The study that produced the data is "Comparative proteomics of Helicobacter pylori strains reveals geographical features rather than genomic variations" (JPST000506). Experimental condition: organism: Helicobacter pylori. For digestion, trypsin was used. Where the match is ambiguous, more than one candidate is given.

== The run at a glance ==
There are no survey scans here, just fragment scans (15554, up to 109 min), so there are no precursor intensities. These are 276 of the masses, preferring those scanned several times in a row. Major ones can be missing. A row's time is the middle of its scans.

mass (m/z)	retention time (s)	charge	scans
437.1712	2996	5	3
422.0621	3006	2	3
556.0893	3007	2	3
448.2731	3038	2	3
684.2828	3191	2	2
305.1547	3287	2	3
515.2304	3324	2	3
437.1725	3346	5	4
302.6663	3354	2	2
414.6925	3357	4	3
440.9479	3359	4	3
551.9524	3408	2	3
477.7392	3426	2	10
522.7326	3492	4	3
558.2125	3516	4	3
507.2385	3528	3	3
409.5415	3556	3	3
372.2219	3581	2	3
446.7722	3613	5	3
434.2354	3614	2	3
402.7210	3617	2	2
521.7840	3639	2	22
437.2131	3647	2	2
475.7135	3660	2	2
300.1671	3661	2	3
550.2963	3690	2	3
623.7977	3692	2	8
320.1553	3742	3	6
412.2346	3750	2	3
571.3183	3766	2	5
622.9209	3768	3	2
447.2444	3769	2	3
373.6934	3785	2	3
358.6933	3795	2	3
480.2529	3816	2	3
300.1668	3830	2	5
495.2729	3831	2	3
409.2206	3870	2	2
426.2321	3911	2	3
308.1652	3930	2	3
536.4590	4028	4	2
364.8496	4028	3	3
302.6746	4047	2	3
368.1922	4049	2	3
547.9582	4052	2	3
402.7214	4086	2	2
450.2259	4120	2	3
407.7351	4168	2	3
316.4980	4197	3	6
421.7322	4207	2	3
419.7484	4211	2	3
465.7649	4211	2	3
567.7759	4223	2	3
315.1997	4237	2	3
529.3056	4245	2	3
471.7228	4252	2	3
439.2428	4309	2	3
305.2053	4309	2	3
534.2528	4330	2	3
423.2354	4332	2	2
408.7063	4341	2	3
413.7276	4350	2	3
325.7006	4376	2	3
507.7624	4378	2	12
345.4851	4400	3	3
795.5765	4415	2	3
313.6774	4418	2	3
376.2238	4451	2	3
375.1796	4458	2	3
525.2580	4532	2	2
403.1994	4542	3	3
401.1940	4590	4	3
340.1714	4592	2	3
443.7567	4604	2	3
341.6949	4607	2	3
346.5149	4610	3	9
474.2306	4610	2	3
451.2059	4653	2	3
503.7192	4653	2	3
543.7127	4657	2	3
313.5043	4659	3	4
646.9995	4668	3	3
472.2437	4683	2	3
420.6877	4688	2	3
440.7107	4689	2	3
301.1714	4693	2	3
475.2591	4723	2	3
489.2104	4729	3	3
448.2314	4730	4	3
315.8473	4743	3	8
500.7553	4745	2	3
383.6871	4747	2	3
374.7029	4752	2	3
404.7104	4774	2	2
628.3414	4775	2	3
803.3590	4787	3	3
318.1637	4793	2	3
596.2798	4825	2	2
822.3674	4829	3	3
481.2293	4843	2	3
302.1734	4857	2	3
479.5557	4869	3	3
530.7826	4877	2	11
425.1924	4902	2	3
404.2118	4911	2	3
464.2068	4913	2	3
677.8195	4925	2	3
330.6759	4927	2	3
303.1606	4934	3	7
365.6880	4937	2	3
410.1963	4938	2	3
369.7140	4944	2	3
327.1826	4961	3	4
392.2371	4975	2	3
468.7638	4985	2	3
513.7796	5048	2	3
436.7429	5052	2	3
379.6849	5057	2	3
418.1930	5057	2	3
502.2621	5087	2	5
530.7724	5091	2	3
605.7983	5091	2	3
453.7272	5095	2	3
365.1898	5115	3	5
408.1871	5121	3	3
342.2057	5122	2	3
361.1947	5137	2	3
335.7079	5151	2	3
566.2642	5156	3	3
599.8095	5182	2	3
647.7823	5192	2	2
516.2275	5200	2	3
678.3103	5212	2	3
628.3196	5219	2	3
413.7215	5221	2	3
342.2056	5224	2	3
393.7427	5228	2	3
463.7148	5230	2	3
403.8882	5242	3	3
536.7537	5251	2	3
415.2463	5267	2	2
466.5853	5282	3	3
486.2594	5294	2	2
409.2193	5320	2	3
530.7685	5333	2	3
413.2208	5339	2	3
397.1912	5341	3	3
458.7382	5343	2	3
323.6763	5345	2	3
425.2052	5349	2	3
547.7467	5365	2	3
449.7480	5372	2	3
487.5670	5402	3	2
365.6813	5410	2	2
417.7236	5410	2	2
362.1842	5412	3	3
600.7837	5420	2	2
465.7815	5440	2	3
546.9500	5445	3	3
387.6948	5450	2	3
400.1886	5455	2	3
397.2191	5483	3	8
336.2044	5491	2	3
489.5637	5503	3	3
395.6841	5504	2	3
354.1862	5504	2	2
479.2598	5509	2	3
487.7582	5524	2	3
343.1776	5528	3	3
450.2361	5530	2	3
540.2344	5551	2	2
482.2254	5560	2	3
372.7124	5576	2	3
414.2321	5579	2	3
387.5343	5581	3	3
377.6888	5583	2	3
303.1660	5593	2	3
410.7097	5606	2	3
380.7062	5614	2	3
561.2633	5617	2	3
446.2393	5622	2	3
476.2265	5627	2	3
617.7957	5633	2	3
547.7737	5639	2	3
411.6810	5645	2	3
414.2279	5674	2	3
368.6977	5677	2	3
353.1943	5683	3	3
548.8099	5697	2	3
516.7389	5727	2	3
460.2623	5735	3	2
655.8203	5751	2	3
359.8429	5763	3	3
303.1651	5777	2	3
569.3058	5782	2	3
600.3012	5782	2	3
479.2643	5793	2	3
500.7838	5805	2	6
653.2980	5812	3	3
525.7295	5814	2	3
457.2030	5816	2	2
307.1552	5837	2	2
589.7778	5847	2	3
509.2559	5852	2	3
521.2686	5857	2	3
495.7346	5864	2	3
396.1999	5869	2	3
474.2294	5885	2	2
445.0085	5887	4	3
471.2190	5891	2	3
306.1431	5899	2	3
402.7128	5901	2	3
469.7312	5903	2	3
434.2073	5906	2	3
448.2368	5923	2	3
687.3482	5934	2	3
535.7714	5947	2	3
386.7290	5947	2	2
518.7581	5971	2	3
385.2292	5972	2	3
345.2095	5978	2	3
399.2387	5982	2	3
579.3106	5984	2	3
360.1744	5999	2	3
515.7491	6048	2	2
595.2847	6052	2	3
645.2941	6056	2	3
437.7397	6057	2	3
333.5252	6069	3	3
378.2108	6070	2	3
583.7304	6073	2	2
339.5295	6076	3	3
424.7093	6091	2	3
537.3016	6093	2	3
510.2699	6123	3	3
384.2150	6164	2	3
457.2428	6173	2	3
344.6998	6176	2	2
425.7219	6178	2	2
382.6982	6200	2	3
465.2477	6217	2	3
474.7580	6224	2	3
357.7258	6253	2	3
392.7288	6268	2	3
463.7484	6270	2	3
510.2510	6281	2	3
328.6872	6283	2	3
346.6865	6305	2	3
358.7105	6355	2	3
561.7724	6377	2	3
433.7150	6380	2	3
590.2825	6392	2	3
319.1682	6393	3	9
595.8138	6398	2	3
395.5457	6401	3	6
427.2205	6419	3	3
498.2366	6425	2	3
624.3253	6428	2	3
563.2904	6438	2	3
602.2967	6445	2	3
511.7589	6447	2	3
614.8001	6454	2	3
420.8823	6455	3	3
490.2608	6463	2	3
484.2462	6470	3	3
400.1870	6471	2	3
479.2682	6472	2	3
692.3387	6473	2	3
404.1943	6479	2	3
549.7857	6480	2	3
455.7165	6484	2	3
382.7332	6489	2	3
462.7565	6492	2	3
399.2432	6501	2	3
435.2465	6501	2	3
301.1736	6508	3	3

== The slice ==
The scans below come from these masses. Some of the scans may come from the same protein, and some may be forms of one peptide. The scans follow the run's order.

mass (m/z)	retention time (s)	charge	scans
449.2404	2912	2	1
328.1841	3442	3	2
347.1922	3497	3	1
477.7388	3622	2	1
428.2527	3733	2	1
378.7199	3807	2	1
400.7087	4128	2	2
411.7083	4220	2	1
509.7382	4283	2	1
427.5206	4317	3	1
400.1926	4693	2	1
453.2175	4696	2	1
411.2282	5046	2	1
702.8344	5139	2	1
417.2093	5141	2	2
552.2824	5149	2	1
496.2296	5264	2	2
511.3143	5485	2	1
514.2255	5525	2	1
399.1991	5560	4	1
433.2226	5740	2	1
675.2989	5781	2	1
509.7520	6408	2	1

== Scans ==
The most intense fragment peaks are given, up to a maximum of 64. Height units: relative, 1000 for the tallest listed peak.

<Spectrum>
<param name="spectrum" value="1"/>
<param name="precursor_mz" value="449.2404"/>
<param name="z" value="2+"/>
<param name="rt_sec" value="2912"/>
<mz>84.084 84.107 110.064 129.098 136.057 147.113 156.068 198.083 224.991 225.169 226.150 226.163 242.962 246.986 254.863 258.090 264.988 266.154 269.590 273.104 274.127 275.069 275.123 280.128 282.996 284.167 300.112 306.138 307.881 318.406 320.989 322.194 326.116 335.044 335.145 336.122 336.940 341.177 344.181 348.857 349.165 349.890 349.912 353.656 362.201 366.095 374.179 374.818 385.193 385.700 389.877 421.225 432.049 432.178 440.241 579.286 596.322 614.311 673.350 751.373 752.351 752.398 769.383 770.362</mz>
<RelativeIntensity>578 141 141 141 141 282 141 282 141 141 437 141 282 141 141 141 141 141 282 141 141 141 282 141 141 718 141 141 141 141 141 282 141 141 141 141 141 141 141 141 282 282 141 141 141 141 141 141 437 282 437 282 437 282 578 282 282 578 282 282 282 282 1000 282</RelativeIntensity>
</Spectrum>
What each peak is:
m/z 147.113: y1
m/z 226.150: b2
m/z 284.167: y2
m/z 349.165: PHN internal
m/z 385.193: y6^2+
m/z 385.700: y6^2+ iso1
m/z 421.225: y3
m/z 440.241: parent-H2O^2+
m/z 596.322: b5-H2O
m/z 614.311: b5
m/z 751.373: b6
m/z 752.351: y6-NH3
m/z 769.383: y6
Top candidate: KPHNHHK
Assignment confidence: 60%
Could also be: KPNHHHK, probability 20%; something unlisted, probability 20%

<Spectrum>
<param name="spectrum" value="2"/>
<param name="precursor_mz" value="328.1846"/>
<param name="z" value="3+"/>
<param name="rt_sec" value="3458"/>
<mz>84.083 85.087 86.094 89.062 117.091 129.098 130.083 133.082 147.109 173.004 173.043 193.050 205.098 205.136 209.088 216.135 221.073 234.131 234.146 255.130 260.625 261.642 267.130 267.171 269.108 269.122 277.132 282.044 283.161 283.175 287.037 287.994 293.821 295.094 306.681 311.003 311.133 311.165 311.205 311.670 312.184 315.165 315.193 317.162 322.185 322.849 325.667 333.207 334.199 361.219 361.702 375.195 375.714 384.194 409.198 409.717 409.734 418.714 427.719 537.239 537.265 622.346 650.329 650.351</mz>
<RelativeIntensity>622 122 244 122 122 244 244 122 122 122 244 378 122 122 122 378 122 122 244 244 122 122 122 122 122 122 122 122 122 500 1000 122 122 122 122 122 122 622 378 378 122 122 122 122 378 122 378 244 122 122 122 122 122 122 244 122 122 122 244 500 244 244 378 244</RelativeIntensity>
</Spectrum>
What each peak is:
m/z 86.094: Imm-L/I
m/z 129.098: y1-H2O
m/z 130.083: y1-NH3
m/z 147.109: y1
m/z 205.098: b3^2+
m/z 216.135: y2-H2O
m/z 234.146: y2
m/z 260.625: b4-NH3^2+
m/z 269.122: b4^2+
m/z 277.132: b2-NH3
m/z 315.193: y3-H2O
m/z 317.162: b5-NH3^2+
m/z 322.185: parent-H2O^3+
m/z 325.667: b5^2+
m/z 333.207: y3
m/z 375.195: b6^2+
m/z 409.198: b3
m/z 409.717: b7-H2O^2+
m/z 418.714: b7^2+
m/z 537.265: b4
m/z 650.329: b5
Top candidate: HRDQIVSK
Assignment confidence: 98%
Could also be: nothing close

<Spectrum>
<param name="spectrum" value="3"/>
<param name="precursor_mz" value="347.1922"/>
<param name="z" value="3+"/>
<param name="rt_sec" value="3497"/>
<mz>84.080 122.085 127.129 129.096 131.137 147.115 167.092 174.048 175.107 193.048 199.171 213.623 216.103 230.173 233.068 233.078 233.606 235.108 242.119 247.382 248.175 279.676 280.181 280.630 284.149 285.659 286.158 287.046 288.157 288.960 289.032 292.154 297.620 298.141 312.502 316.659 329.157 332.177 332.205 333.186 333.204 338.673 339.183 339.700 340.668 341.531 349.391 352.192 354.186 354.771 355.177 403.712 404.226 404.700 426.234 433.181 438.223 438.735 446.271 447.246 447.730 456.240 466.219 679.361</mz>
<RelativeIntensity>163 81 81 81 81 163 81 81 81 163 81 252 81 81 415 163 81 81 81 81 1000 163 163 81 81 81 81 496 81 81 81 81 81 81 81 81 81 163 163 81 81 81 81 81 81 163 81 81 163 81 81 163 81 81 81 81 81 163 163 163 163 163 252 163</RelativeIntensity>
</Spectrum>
What each peak is: no ion series assigned
Top candidate: no confident match

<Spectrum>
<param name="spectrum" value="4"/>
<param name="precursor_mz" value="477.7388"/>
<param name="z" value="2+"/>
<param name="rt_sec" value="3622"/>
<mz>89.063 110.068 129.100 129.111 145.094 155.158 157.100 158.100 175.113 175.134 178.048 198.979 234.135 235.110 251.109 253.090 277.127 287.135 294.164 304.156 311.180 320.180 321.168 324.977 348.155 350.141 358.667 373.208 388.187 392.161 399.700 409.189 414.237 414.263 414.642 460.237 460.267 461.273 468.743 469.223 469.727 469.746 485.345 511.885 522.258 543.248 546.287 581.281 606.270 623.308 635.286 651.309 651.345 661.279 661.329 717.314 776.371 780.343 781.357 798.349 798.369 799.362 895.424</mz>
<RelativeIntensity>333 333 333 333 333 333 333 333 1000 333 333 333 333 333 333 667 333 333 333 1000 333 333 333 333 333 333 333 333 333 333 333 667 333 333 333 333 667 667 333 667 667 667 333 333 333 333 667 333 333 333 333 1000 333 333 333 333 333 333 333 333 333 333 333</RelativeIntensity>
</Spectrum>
What each peak is:
m/z 110.068: Imm-H
m/z 129.111: a1
m/z 175.113: y1
m/z 277.127: b2-NH3
m/z 287.135: y2-NH3
m/z 294.164: b2
m/z 304.156: y2
m/z 392.161: b3-NH3
m/z 399.700: y6^2+
m/z 409.189: b3
m/z 468.743: parent-H2O^2+
m/z 469.223: parent-NH3^2+
m/z 469.727: parent-NH3^2+ iso1
m/z 522.258: b4
m/z 546.287: y4
m/z 651.309: b5
m/z 661.329: y5
m/z 780.343: b6
m/z 781.357: y6-NH3
m/z 798.369: y6
m/z 799.362: y6 iso1
Top candidate: RHDLEER
Assignment confidence: 99%
Could also be: nothing close

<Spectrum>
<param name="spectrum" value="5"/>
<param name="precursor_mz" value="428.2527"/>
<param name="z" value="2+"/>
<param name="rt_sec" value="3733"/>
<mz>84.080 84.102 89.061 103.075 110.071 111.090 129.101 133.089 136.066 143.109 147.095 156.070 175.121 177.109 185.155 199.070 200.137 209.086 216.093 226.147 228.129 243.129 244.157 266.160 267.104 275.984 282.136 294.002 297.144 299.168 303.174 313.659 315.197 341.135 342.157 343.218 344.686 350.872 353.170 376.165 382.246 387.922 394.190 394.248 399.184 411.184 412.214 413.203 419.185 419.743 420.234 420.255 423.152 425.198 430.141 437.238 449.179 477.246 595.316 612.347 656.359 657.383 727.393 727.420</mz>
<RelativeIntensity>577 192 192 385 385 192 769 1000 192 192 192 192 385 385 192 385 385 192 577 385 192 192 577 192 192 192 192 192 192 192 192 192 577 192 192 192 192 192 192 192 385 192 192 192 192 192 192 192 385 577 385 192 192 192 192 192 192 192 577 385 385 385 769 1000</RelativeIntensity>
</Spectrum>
What each peak is:
m/z 84.080: Imm-K-NH3
m/z 129.101: y1-H2O
m/z 200.137: b2
m/z 244.157: y2
m/z 297.144: b3-NH3
m/z 299.168: ANL internal
m/z 315.197: y3
m/z 412.214: y4-NH3
m/z 413.203: ANLN internal
m/z 419.743: parent-NH3^2+
m/z 595.316: b6-NH3
m/z 612.347: b6
m/z 656.359: y6
m/z 727.420: y7
Top candidate: KANLNAPK
Assignment confidence: 75%
Could also be: something unlisted, probability 25%

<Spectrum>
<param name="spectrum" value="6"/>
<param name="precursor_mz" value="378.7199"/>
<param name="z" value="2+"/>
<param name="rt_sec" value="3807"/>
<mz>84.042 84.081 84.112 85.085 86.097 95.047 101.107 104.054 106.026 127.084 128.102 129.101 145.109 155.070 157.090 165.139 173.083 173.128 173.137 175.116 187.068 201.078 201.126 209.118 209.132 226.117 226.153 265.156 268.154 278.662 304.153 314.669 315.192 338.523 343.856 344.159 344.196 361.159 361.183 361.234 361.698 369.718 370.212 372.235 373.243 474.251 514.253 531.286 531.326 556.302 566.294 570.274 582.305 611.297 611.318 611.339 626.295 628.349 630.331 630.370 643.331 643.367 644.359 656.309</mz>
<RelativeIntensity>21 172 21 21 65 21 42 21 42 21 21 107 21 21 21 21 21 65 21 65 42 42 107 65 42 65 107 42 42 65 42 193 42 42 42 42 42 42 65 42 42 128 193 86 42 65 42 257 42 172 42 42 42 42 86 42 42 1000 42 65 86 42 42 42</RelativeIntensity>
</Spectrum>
What each peak is:
m/z 84.042: Imm-E-H2O
m/z 84.081: Imm-K-NH3
m/z 85.085: Imm-K-NH3 iso1
m/z 86.097: Imm-L/I
m/z 101.107: a1
m/z 175.116: y1
m/z 187.068: GE internal
m/z 209.132: b2-NH3
m/z 226.153: b2
m/z 265.156: b3-H2O
m/z 304.153: y2
m/z 314.669: y6^2+
m/z 344.159: y3-NH3
m/z 361.183: y3
m/z 369.718: parent-H2O^2+
m/z 370.212: parent-NH3^2+
m/z 474.251: y4
m/z 514.253: y5-NH3
m/z 531.286: y5
m/z 582.305: b6
m/z 611.318: y6-NH3
m/z 628.349: y6
Top candidate: KPGLGER
Assignment confidence: 99%
Could also be: nothing close

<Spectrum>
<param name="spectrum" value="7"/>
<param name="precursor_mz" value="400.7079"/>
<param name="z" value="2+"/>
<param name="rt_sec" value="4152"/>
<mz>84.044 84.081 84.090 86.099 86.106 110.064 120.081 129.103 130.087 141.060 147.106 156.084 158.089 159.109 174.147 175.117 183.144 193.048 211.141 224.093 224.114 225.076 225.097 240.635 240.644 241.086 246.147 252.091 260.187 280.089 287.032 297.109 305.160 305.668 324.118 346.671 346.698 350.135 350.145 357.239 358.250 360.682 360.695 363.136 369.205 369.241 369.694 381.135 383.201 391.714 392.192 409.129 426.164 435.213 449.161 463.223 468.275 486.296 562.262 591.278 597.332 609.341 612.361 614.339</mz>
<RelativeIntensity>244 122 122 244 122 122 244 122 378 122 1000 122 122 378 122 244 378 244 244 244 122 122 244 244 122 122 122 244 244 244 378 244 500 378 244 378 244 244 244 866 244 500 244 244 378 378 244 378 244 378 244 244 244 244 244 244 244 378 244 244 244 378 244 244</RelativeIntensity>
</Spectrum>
What each peak is: no ion series assigned
Top candidate: none found

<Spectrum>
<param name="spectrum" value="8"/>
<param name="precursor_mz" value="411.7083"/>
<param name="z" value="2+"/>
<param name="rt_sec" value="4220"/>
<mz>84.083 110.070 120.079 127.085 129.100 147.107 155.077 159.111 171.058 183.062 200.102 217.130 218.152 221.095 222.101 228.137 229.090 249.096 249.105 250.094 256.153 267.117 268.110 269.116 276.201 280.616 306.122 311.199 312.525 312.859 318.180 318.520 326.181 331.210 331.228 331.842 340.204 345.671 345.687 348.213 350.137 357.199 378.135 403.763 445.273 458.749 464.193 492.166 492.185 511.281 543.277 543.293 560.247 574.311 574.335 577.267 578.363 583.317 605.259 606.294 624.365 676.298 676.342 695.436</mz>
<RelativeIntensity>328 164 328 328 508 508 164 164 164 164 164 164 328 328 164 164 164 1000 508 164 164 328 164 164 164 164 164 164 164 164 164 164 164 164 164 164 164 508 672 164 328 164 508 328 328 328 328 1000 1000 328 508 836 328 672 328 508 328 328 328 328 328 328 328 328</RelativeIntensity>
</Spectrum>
What each peak is:
m/z 110.070: Imm-H
m/z 129.100: y1-H2O
m/z 147.107: y1
m/z 218.152: y2
m/z 249.096: b2
m/z 250.094: b2 iso1
m/z 331.228: y3
m/z 350.137: a3
m/z 378.135: b3
m/z 445.273: y4
m/z 492.185: b4
m/z 574.311: y5
m/z 577.267: a5
m/z 605.259: b5
m/z 676.298: b6
Top candidate: (pyro)-QHENIAK
Assignment confidence: 99%
Could also be: nothing close

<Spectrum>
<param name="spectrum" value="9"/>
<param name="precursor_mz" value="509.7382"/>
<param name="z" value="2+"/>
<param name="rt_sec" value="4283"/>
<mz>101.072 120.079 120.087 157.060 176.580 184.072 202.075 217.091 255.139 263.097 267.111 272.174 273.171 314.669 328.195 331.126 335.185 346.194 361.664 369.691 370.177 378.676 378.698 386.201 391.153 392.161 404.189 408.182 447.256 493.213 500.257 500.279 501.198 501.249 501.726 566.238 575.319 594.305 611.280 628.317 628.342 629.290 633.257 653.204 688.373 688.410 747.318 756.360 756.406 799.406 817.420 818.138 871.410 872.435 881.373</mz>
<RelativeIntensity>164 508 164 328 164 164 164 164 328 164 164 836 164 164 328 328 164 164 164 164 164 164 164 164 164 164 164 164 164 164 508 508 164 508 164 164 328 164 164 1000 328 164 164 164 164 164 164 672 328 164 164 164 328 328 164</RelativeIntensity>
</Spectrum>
What each peak is:
m/z 101.072: Imm-Q
m/z 120.079: Imm-F
m/z 255.139: y2-NH3
m/z 263.097: b2
m/z 272.174: y2
m/z 314.669: y5^2+
m/z 370.177: y6-NH3^2+
m/z 378.698: y6^2+
m/z 386.201: y3
m/z 391.153: b3
m/z 500.257: y4
m/z 501.198: b4-H2O
m/z 611.280: y5-NH3
m/z 628.317: y5
m/z 633.257: b5
m/z 747.318: b6
m/z 756.360: y6
m/z 871.410: y7
Top candidate: FDQQNNPR
Assignment confidence: 99%
Could also be: nothing close

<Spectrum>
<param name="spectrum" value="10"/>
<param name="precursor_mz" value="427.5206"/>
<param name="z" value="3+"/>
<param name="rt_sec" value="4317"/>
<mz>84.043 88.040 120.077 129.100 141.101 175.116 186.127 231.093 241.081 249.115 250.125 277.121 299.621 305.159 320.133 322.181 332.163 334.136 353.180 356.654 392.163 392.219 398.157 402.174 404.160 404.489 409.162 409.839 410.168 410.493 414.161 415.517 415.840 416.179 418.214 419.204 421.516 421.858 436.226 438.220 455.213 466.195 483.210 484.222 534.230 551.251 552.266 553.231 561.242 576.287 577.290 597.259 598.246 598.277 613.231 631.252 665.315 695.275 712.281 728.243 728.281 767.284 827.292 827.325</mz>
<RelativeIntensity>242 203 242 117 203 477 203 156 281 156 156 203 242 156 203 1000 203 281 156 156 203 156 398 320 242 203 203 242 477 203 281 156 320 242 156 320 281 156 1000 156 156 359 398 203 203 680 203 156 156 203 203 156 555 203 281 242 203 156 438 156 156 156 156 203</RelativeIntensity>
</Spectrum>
What each peak is:
m/z 84.043: Imm-E-H2O
m/z 88.040: Imm-D
m/z 120.077: Imm-F
m/z 175.116: y1
m/z 299.621: b5-H2O^2+
m/z 305.159: y2-NH3
m/z 322.181: y2
m/z 410.168: y7-H2O^2+
m/z 414.161: b7-H2O^2+
m/z 418.214: y3-H2O
m/z 419.204: y3-NH3
m/z 421.516: parent-H2O^3+
m/z 421.858: parent-H2O^3+ iso1
m/z 436.226: y3
m/z 483.210: y8^2+
m/z 534.230: y4-NH3
m/z 551.251: y4
m/z 598.246: b5-H2O
m/z 712.281: b6-H2O
m/z 827.325: b7-H2O
Top candidate: (cam)-EEKGDNDNFR
Assignment confidence: 55%
Could also be: EE(cam)KGDNDNFR, probability 5%; E(cam)EKGDNDNFR, probability 5%; something unlisted, probability 35%

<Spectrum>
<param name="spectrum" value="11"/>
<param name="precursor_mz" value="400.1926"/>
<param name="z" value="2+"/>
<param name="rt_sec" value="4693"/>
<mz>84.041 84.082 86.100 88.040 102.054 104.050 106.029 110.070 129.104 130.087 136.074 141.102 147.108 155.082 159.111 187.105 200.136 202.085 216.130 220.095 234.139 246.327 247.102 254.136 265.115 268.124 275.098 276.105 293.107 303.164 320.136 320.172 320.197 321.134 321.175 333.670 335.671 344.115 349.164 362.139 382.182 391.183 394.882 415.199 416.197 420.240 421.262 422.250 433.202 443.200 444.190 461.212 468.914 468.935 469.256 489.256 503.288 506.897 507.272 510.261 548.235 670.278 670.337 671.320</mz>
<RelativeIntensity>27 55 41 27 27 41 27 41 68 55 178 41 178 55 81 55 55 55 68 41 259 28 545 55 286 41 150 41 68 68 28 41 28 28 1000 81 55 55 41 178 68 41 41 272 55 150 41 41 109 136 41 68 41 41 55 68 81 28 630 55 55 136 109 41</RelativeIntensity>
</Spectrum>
What each peak is:
m/z 84.041: Imm-E-H2O
m/z 84.082: Imm-K-NH3
m/z 102.054: a1
m/z 129.104: y1-H2O
m/z 130.087: y1-NH3
m/z 136.074: Imm-Y
m/z 147.108: y1
m/z 159.111: SV-CO internal
m/z 187.105: SV internal
m/z 216.130: y2-H2O
m/z 234.139: y2
m/z 254.136: y5^2+
m/z 265.115: a2
m/z 275.098: b2-H2O
m/z 276.105: b2-H2O iso1
m/z 293.107: b2
m/z 303.164: y3-H2O
m/z 321.175: y3
m/z 335.671: y6^2+
m/z 362.139: b3-H2O
m/z 391.183: parent-H2O^2+
m/z 420.240: y4
m/z 461.212: b4-H2O
m/z 489.256: y5-H2O
m/z 507.272: y5
m/z 548.235: b5-H2O
m/z 670.337: y6
Top candidate: EYSVSSK
Assignment confidence: 99%
Could also be: nothing close

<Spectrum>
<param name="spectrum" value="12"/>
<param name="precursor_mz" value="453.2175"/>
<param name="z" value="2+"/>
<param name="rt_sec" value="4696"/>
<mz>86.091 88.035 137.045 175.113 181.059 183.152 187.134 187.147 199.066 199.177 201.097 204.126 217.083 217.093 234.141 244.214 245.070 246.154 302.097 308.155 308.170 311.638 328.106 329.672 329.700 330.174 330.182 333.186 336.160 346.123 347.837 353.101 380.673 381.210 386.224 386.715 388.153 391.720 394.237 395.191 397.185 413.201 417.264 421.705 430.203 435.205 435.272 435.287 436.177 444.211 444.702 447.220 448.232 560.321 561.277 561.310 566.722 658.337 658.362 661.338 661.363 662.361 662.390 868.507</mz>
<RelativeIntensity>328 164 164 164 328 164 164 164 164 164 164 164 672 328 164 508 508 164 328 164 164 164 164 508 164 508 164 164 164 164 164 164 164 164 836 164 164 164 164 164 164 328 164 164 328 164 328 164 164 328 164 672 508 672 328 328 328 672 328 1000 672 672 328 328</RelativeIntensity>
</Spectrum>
What each peak is:
m/z 175.113: y1
m/z 217.083: a2
m/z 245.070: b2
m/z 246.154: y2
m/z 328.106: b3-H2O
m/z 333.186: y3
m/z 346.123: b3
m/z 386.715: y7-H2O^2+
m/z 430.203: y4-NH3
m/z 444.211: parent-H2O^2+
m/z 444.702: parent-NH3^2+
m/z 447.220: y4
m/z 560.321: y5
m/z 661.363: y6
Top candidate: DETINSAR
Assignment confidence: 95%
Could also be: nothing close

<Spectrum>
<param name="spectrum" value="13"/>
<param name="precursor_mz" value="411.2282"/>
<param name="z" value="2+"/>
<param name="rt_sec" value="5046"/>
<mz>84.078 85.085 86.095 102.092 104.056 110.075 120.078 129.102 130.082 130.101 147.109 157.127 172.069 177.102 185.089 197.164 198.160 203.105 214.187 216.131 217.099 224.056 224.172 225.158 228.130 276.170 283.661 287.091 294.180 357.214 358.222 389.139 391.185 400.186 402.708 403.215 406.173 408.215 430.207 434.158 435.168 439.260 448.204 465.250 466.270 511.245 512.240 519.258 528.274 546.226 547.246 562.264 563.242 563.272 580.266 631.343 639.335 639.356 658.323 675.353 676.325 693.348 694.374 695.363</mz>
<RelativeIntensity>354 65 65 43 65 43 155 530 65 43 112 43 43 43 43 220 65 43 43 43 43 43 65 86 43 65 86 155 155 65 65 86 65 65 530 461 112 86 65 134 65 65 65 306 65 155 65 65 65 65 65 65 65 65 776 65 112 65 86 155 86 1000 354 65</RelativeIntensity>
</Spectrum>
What each peak is:
m/z 84.078: Imm-K-NH3
m/z 86.095: Imm-L/I
m/z 120.078: Imm-F
m/z 129.102: y1-H2O
m/z 130.082: y1-NH3
m/z 147.109: y1
m/z 172.069: GN internal
m/z 214.187: a2
m/z 224.172: b2-H2O
m/z 225.158: b2-NH3
m/z 276.170: y2-H2O
m/z 294.180: y2
m/z 357.214: b3
m/z 391.185: y3-NH3
m/z 400.186: IDGN internal
m/z 402.708: parent-NH3^2+
m/z 403.215: parent-NH3^2+ iso1
m/z 408.215: y3
m/z 434.158: DGNF internal
m/z 435.168: DGNF internal iso1
m/z 448.204: y4-NH3
m/z 465.250: y4
m/z 511.245: b5-NH3
m/z 512.240: b5-NH3 iso1
m/z 528.274: b5
m/z 562.264: y5-H2O
m/z 563.242: y5-NH3
m/z 580.266: y5
m/z 658.323: b6-NH3
m/z 675.353: b6
m/z 676.325: y6-NH3
m/z 693.348: y6
Top candidate: KIDGNFK
Assignment confidence: 99%
Could also be: nothing close

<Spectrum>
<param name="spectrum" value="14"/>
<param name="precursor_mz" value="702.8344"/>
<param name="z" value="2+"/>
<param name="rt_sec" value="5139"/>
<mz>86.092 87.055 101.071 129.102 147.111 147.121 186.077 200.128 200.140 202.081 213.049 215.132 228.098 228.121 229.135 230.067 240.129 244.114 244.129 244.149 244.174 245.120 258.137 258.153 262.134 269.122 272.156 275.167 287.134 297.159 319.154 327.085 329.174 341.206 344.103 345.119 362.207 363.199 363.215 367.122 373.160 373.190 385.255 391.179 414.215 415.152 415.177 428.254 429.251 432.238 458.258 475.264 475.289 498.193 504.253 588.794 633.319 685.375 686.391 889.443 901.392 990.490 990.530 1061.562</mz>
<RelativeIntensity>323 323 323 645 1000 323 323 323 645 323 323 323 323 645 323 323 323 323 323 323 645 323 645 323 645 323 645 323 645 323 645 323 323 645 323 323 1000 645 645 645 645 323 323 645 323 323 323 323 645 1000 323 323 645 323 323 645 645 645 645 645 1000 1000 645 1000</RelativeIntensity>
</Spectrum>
What each peak is:
m/z 87.055: a1
m/z 129.102: y1-H2O
m/z 147.111: y1
m/z 202.081: a2
m/z 213.049: b2-NH3
m/z 230.067: b2
m/z 244.129: y2-H2O
m/z 245.120: y2-NH3
m/z 262.134: y2
m/z 269.122: NAT-H2O internal
m/z 287.134: NAT internal
m/z 327.085: b3-NH3
m/z 344.103: b3
m/z 373.160: y3-H2O
m/z 391.179: y3
m/z 415.152: b4
m/z 498.193: b5-H2O
m/z 504.253: y4
m/z 633.319: y5
m/z 889.443: y7
m/z 901.392: b8
m/z 990.490: y8
m/z 1061.562: y9
Top candidate: NDNATK(cam)AELEDK
Assignment confidence: 50%
Could also be: NDNATKAE(cam)LEDK, probability 25%; something unlisted, probability 25%

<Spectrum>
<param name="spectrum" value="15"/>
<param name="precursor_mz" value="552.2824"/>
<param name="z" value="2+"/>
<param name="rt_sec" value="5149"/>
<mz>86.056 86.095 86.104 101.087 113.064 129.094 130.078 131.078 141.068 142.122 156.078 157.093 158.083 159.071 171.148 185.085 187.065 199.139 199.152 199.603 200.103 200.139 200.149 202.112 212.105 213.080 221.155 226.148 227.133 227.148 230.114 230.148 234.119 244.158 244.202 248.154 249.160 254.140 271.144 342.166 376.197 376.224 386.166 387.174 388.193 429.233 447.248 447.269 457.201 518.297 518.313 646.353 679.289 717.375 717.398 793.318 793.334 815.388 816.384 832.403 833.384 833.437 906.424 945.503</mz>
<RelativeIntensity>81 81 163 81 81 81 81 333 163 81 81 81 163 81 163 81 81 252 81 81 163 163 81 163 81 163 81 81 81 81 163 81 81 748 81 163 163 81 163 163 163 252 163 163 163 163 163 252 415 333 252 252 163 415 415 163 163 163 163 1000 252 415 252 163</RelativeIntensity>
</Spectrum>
What each peak is:
m/z 86.095: Imm-L/I
m/z 131.078: a1
m/z 159.071: b1
m/z 230.148: y2-H2O
m/z 244.158: a2
m/z 248.154: y2
m/z 254.140: b2-H2O
m/z 376.224: y3
m/z 386.166: DAQA internal
m/z 387.174: b3
m/z 429.233: y4-H2O
m/z 447.248: y4
m/z 518.297: y5
m/z 646.353: y6
m/z 717.398: y7
m/z 815.388: y8-NH3
m/z 816.384: y8-NH3 iso1
m/z 832.403: y8
m/z 945.503: y9
Top candidate: (cam)-TLDAQAAQTK
Assignment confidence: 85%
Could also be: something unlisted, probability 15%

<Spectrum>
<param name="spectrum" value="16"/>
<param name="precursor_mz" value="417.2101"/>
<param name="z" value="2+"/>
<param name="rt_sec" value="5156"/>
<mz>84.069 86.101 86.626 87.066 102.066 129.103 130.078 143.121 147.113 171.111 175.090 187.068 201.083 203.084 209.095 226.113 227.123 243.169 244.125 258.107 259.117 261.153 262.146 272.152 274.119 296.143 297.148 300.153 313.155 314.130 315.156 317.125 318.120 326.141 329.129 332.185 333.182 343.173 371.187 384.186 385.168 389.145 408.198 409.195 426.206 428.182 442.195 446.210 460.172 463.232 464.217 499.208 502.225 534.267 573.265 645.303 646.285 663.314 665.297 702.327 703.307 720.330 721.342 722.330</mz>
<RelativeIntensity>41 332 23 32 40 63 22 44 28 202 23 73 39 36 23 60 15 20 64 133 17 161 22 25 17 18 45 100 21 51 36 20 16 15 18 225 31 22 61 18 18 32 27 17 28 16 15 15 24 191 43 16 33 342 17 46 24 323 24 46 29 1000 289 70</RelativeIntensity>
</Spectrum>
What each peak is:
m/z 129.103: y1-H2O
m/z 143.121: a2
m/z 147.113: y1
m/z 171.111: b2
m/z 175.090: AM-CO internal
m/z 187.068: GE internal
m/z 201.083: EA internal
m/z 203.084: AM internal
m/z 244.125: y2-NH3
m/z 258.107: GEA internal
m/z 259.117: y5-NH3^2+
m/z 261.153: y2
m/z 272.152: a3
m/z 274.119: AMA internal
m/z 300.153: b3
m/z 315.156: y3-NH3
m/z 317.125: MAN internal
m/z 332.185: y3
m/z 333.182: y3 iso1
m/z 371.187: b4
m/z 389.145: GEAM internal
m/z 408.198: parent-H2O^2+
m/z 446.210: y4-NH3
m/z 463.232: y4
m/z 502.225: b5
m/z 534.267: y5
m/z 573.265: b6
m/z 645.303: y6-H2O
m/z 646.285: y6-NH3
m/z 663.314: y6
m/z 702.327: y7-H2O
m/z 703.307: y7-NH3
m/z 720.330: y7
m/z 721.342: y7 iso1
Top candidate: LGEAMANK
Assignment confidence: 99%
Could also be: nothing close

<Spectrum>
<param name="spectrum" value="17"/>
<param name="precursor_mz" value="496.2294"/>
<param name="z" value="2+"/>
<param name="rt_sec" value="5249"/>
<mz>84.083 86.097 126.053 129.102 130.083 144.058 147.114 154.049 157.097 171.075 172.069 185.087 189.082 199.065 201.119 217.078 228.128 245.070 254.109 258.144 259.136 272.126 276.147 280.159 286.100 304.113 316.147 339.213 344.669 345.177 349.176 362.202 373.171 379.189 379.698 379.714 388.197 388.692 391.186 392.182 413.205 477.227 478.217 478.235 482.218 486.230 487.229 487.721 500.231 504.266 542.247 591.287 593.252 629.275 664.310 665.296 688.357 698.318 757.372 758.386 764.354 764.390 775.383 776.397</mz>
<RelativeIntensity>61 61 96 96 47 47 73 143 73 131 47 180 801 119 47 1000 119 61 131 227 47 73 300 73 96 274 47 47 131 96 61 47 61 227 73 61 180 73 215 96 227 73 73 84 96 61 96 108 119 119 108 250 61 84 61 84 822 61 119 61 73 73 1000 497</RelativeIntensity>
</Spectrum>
What each peak is:
m/z 84.083: Imm-K-NH3
m/z 86.097: Imm-L/I
m/z 129.102: y1-H2O
m/z 130.083: y1-NH3
m/z 147.114: y1
m/z 189.082: a2
m/z 199.065: b2-H2O
m/z 201.119: SI internal
m/z 217.078: b2
m/z 254.109: SPS-H2O internal
m/z 258.144: y2-H2O
m/z 259.136: y2-NH3
m/z 272.126: SPS internal
m/z 276.147: y2
m/z 286.100: b3-H2O
m/z 304.113: b3
m/z 316.147: SID internal
m/z 344.669: y6^2+
m/z 373.171: y3-H2O
m/z 379.189: y7-H2O^2+
m/z 379.698: y7-H2O^2+ iso1
m/z 388.197: y7^2+
m/z 388.692: y7^2+ iso1
m/z 391.186: y3
m/z 392.182: y3 iso1
m/z 413.205: PSID internal
m/z 487.229: parent-H2O^2+
m/z 487.721: parent-NH3^2+
m/z 504.266: y4
m/z 542.247: PSIDE internal
m/z 591.287: y5
m/z 688.357: y6
m/z 698.318: b7-H2O
m/z 757.372: y7-H2O
m/z 758.386: y7-NH3
m/z 775.383: y7
m/z 776.397: y7 iso1
Top candidate: SESPSIDEK
Assignment confidence: 99%
Could also be: nothing close

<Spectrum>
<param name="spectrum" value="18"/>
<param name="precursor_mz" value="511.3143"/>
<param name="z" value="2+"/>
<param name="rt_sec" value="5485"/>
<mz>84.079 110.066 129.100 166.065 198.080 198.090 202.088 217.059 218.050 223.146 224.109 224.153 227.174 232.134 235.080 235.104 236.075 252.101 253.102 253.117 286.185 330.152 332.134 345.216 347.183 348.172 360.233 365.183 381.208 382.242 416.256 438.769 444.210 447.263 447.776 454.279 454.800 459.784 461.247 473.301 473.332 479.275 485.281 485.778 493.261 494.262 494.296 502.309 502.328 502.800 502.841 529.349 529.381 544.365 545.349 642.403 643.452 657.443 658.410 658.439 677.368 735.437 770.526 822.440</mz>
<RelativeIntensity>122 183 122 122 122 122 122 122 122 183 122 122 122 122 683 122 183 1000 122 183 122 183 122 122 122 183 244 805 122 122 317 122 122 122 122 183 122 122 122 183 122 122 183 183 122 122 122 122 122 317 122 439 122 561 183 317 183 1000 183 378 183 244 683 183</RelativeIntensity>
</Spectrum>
What each peak is:
m/z 84.079: Imm-K-NH3
m/z 129.100: y1-H2O
m/z 224.109: a2
m/z 227.174: II internal
m/z 235.080: b2-NH3
m/z 252.101: b2
m/z 253.102: b2 iso1
m/z 286.185: y2-NH3
m/z 347.183: b3-H2O
m/z 348.172: b3-NH3
m/z 360.233: y3
m/z 365.183: b3
m/z 454.279: y8^2+
m/z 461.247: b4-NH3
m/z 473.332: y4
m/z 502.309: parent-H2O^2+
m/z 502.800: parent-NH3^2+
m/z 544.365: y5
m/z 657.443: y6
m/z 658.439: y6 iso1
m/z 770.526: y7
Top candidate: NHIIAIGRK
Assignment confidence: 99%
Could also be: nothing close

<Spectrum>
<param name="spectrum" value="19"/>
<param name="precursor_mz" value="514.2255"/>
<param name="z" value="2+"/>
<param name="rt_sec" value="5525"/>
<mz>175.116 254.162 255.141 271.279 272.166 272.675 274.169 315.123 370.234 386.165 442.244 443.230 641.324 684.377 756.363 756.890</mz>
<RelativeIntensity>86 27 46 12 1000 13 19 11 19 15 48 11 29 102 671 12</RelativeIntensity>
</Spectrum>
What each peak is:
m/z 175.116: y1
Top candidate: RDYDTDSR
Assignment confidence: 60%
Could also be: something unlisted, probability 40%

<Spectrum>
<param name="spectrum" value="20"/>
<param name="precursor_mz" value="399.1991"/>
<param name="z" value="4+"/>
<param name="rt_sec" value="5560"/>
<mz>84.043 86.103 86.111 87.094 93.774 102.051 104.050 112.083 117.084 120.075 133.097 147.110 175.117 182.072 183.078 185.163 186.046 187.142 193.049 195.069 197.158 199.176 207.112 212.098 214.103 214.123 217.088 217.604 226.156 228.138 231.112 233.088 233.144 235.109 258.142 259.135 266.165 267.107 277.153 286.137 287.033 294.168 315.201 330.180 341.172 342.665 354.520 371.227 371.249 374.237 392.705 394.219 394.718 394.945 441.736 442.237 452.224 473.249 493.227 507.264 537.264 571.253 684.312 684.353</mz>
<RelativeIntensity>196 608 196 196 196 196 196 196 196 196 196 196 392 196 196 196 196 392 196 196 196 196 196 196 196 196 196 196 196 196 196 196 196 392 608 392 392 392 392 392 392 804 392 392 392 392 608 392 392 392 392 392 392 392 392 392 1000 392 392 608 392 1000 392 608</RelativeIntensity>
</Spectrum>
What each peak is:
m/z 84.043: Imm-E-H2O
m/z 104.050: Imm-M
m/z 175.117: y1
m/z 266.165: a2
m/z 286.137: y4^2+
m/z 294.168: b2
m/z 330.180: MVV internal
m/z 342.665: y5^2+
m/z 394.945: parent-NH3^4+
m/z 441.736: y7^2+
m/z 442.237: y7^2+ iso1
m/z 507.264: y8^2+
m/z 571.253: y4
m/z 684.353: y5
Top candidate: RHEGTMVVISH(cam)DR
Assignment confidence: 45%
Could also be: RHEGTMVVISHD(cam)R, probability 10%; something unlisted, probability 45%

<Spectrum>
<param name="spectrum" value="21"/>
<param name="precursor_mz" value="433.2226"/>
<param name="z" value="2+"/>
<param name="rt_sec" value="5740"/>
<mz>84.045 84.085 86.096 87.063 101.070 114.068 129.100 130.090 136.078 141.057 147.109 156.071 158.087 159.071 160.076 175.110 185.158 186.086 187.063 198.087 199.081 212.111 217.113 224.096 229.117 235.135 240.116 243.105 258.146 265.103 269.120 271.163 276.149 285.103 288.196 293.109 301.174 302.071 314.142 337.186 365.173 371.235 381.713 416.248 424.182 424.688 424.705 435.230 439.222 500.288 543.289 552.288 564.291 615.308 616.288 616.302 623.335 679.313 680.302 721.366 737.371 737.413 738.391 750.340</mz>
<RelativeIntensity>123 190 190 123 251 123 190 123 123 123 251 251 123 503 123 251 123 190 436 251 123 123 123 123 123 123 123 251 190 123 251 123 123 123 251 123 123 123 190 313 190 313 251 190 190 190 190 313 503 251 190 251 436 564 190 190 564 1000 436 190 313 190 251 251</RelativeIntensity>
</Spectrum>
What each peak is:
m/z 84.045: Imm-E-H2O
m/z 86.096: Imm-L/I
m/z 101.070: a1
m/z 129.100: y1-H2O
m/z 130.090: y1-NH3
m/z 136.078: Imm-Y
m/z 147.109: y1
m/z 243.105: b2
m/z 258.146: y2-H2O
m/z 276.149: y2
m/z 314.142: b3
m/z 424.705: parent-NH3^2+
m/z 439.222: y3
m/z 552.288: y4
m/z 623.335: y5
m/z 737.371: y6
Top candidate: (cam)-ANALYEK
Assignment confidence: 90%
Could also be: nothing close

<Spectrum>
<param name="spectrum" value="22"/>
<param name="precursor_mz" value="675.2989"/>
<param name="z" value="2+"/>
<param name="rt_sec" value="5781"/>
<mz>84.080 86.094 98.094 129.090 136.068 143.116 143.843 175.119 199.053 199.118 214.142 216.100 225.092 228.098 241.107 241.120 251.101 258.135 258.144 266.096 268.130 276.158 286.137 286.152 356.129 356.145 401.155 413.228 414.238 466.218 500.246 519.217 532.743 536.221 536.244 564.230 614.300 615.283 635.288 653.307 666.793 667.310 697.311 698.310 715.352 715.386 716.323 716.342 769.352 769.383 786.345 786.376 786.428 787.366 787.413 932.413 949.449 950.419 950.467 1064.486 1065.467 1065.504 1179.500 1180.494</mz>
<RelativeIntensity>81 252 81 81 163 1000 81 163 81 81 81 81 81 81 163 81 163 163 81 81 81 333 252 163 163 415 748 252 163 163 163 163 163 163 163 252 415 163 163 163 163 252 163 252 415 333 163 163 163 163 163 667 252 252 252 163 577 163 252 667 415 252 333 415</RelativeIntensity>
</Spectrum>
What each peak is:
m/z 86.094: Imm-L/I
m/z 143.116: a1
m/z 175.119: y1
m/z 216.100: TN internal
m/z 258.144: a2
m/z 268.130: b2-H2O
m/z 276.158: y2
m/z 286.137: b2
m/z 401.155: b3
m/z 413.228: y3
m/z 466.218: y8-H2O^2+
m/z 500.246: y4
m/z 532.743: y9^2+
m/z 564.230: b4
m/z 614.300: y5
m/z 635.288: b5
m/z 666.793: parent-NH3^2+
m/z 698.310: y6-NH3
m/z 715.352: y6
m/z 769.352: y7-NH3
m/z 786.376: y7
m/z 932.413: y8-NH3
m/z 949.449: y8
m/z 950.467: y8 iso1
m/z 1064.486: y9
m/z 1065.504: y9 iso1
m/z 1179.500: y10
m/z 1180.494: y10 iso1
Top candidate: (cam)-LDDYATNSHTR
Assignment confidence: 75%
Could also be: something unlisted, probability 25%

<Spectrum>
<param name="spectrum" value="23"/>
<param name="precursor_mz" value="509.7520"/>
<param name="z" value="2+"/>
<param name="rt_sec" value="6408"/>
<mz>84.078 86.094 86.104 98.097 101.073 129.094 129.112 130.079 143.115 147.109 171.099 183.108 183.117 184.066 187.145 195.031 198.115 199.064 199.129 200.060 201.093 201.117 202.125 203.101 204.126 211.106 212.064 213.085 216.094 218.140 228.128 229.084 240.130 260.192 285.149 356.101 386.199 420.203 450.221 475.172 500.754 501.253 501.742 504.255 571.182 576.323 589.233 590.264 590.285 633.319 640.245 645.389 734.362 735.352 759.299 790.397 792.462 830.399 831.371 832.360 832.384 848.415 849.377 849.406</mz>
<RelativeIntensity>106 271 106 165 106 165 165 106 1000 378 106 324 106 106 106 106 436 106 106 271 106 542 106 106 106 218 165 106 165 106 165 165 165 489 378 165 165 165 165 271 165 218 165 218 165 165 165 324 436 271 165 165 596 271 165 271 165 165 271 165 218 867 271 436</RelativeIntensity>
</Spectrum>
What each peak is:
m/z 84.078: Imm-K-NH3
m/z 86.094: Imm-L/I
m/z 143.115: a1
m/z 147.109: y1
m/z 260.192: y2
m/z 285.149: b2
m/z 386.199: b3
m/z 500.754: parent-H2O^2+
m/z 504.255: y4
m/z 759.299: b6
m/z 831.371: y7-NH3
m/z 832.384: y7-NH3 iso1
Top candidate: (cam)-INTEEDIK
Assignment confidence: 70%
Could also be: something unlisted, probability 30%

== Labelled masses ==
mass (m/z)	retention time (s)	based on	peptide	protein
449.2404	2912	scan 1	KPHNHHK (uncertain)	-
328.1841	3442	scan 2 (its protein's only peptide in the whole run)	HRDQIVSK	Chemotaxis protein CheY (A0A1A9HAR0) (rests on one peptide)
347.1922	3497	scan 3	unassigned	-
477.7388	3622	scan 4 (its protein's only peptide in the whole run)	RHDLEER	Plug domain-containing protein (A0ABD7CE17) (rests on one peptide)
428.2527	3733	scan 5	KANLNAPK (uncertain)	rpmI, if the peptide is right
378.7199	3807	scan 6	KPGLGER	DUF1882 domain-containing protein (A0A1A9H603)
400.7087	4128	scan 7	unassigned	-
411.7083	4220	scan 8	(pyro)-QHENIAK	mnmG
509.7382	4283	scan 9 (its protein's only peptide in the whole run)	FDQQNNPR	Sialidase domain-containing protein (A0AB74KNM2) (rests on one peptide)
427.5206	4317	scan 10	(cam)-EEKGDNDNFR (uncertain)	ureB, if the peptide is right
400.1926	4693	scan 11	EYSVSSK	HP_1488 (or a close relative)
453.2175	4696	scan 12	DETINSAR	HP_1488 (or a close relative)
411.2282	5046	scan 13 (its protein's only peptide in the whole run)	KIDGNFK	pyrF (rests on one peptide)
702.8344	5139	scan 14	NDNATK(cam)AELEDK (only a guess)	dnaK, if the peptide is right
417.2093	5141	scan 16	LGEAMANK	dnaK
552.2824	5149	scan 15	(cam)-TLDAQAAQTK	tatA
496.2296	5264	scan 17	SESPSIDEK	nrdA
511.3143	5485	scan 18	NHIIAIGRK	Phospholipid-binding protein (A0ABD6QYD4)
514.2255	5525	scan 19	RDYDTDSR (uncertain)	frxA, if the peptide is right
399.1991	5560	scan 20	RHEGTMVVISH(cam)DR (only a guess)	Probable ATP-binding protein YbiT (A0AB36KGP9), if the peptide is right
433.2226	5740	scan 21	(cam)-ANALYEK	argS
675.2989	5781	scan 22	(cam)-LDDYATNSHTR (uncertain)	cagA (or a close relative), if the peptide is right
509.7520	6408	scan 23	(cam)-INTEEDIK (uncertain)	nrdA, if the peptide is right

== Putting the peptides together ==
- Scans 11 and 12: 2 peptides of 36 kDa antigen (HP_1488, P94851). These scans cover residues 46-52 and 109-116 of its 329 residues. Each could also come from a close relative.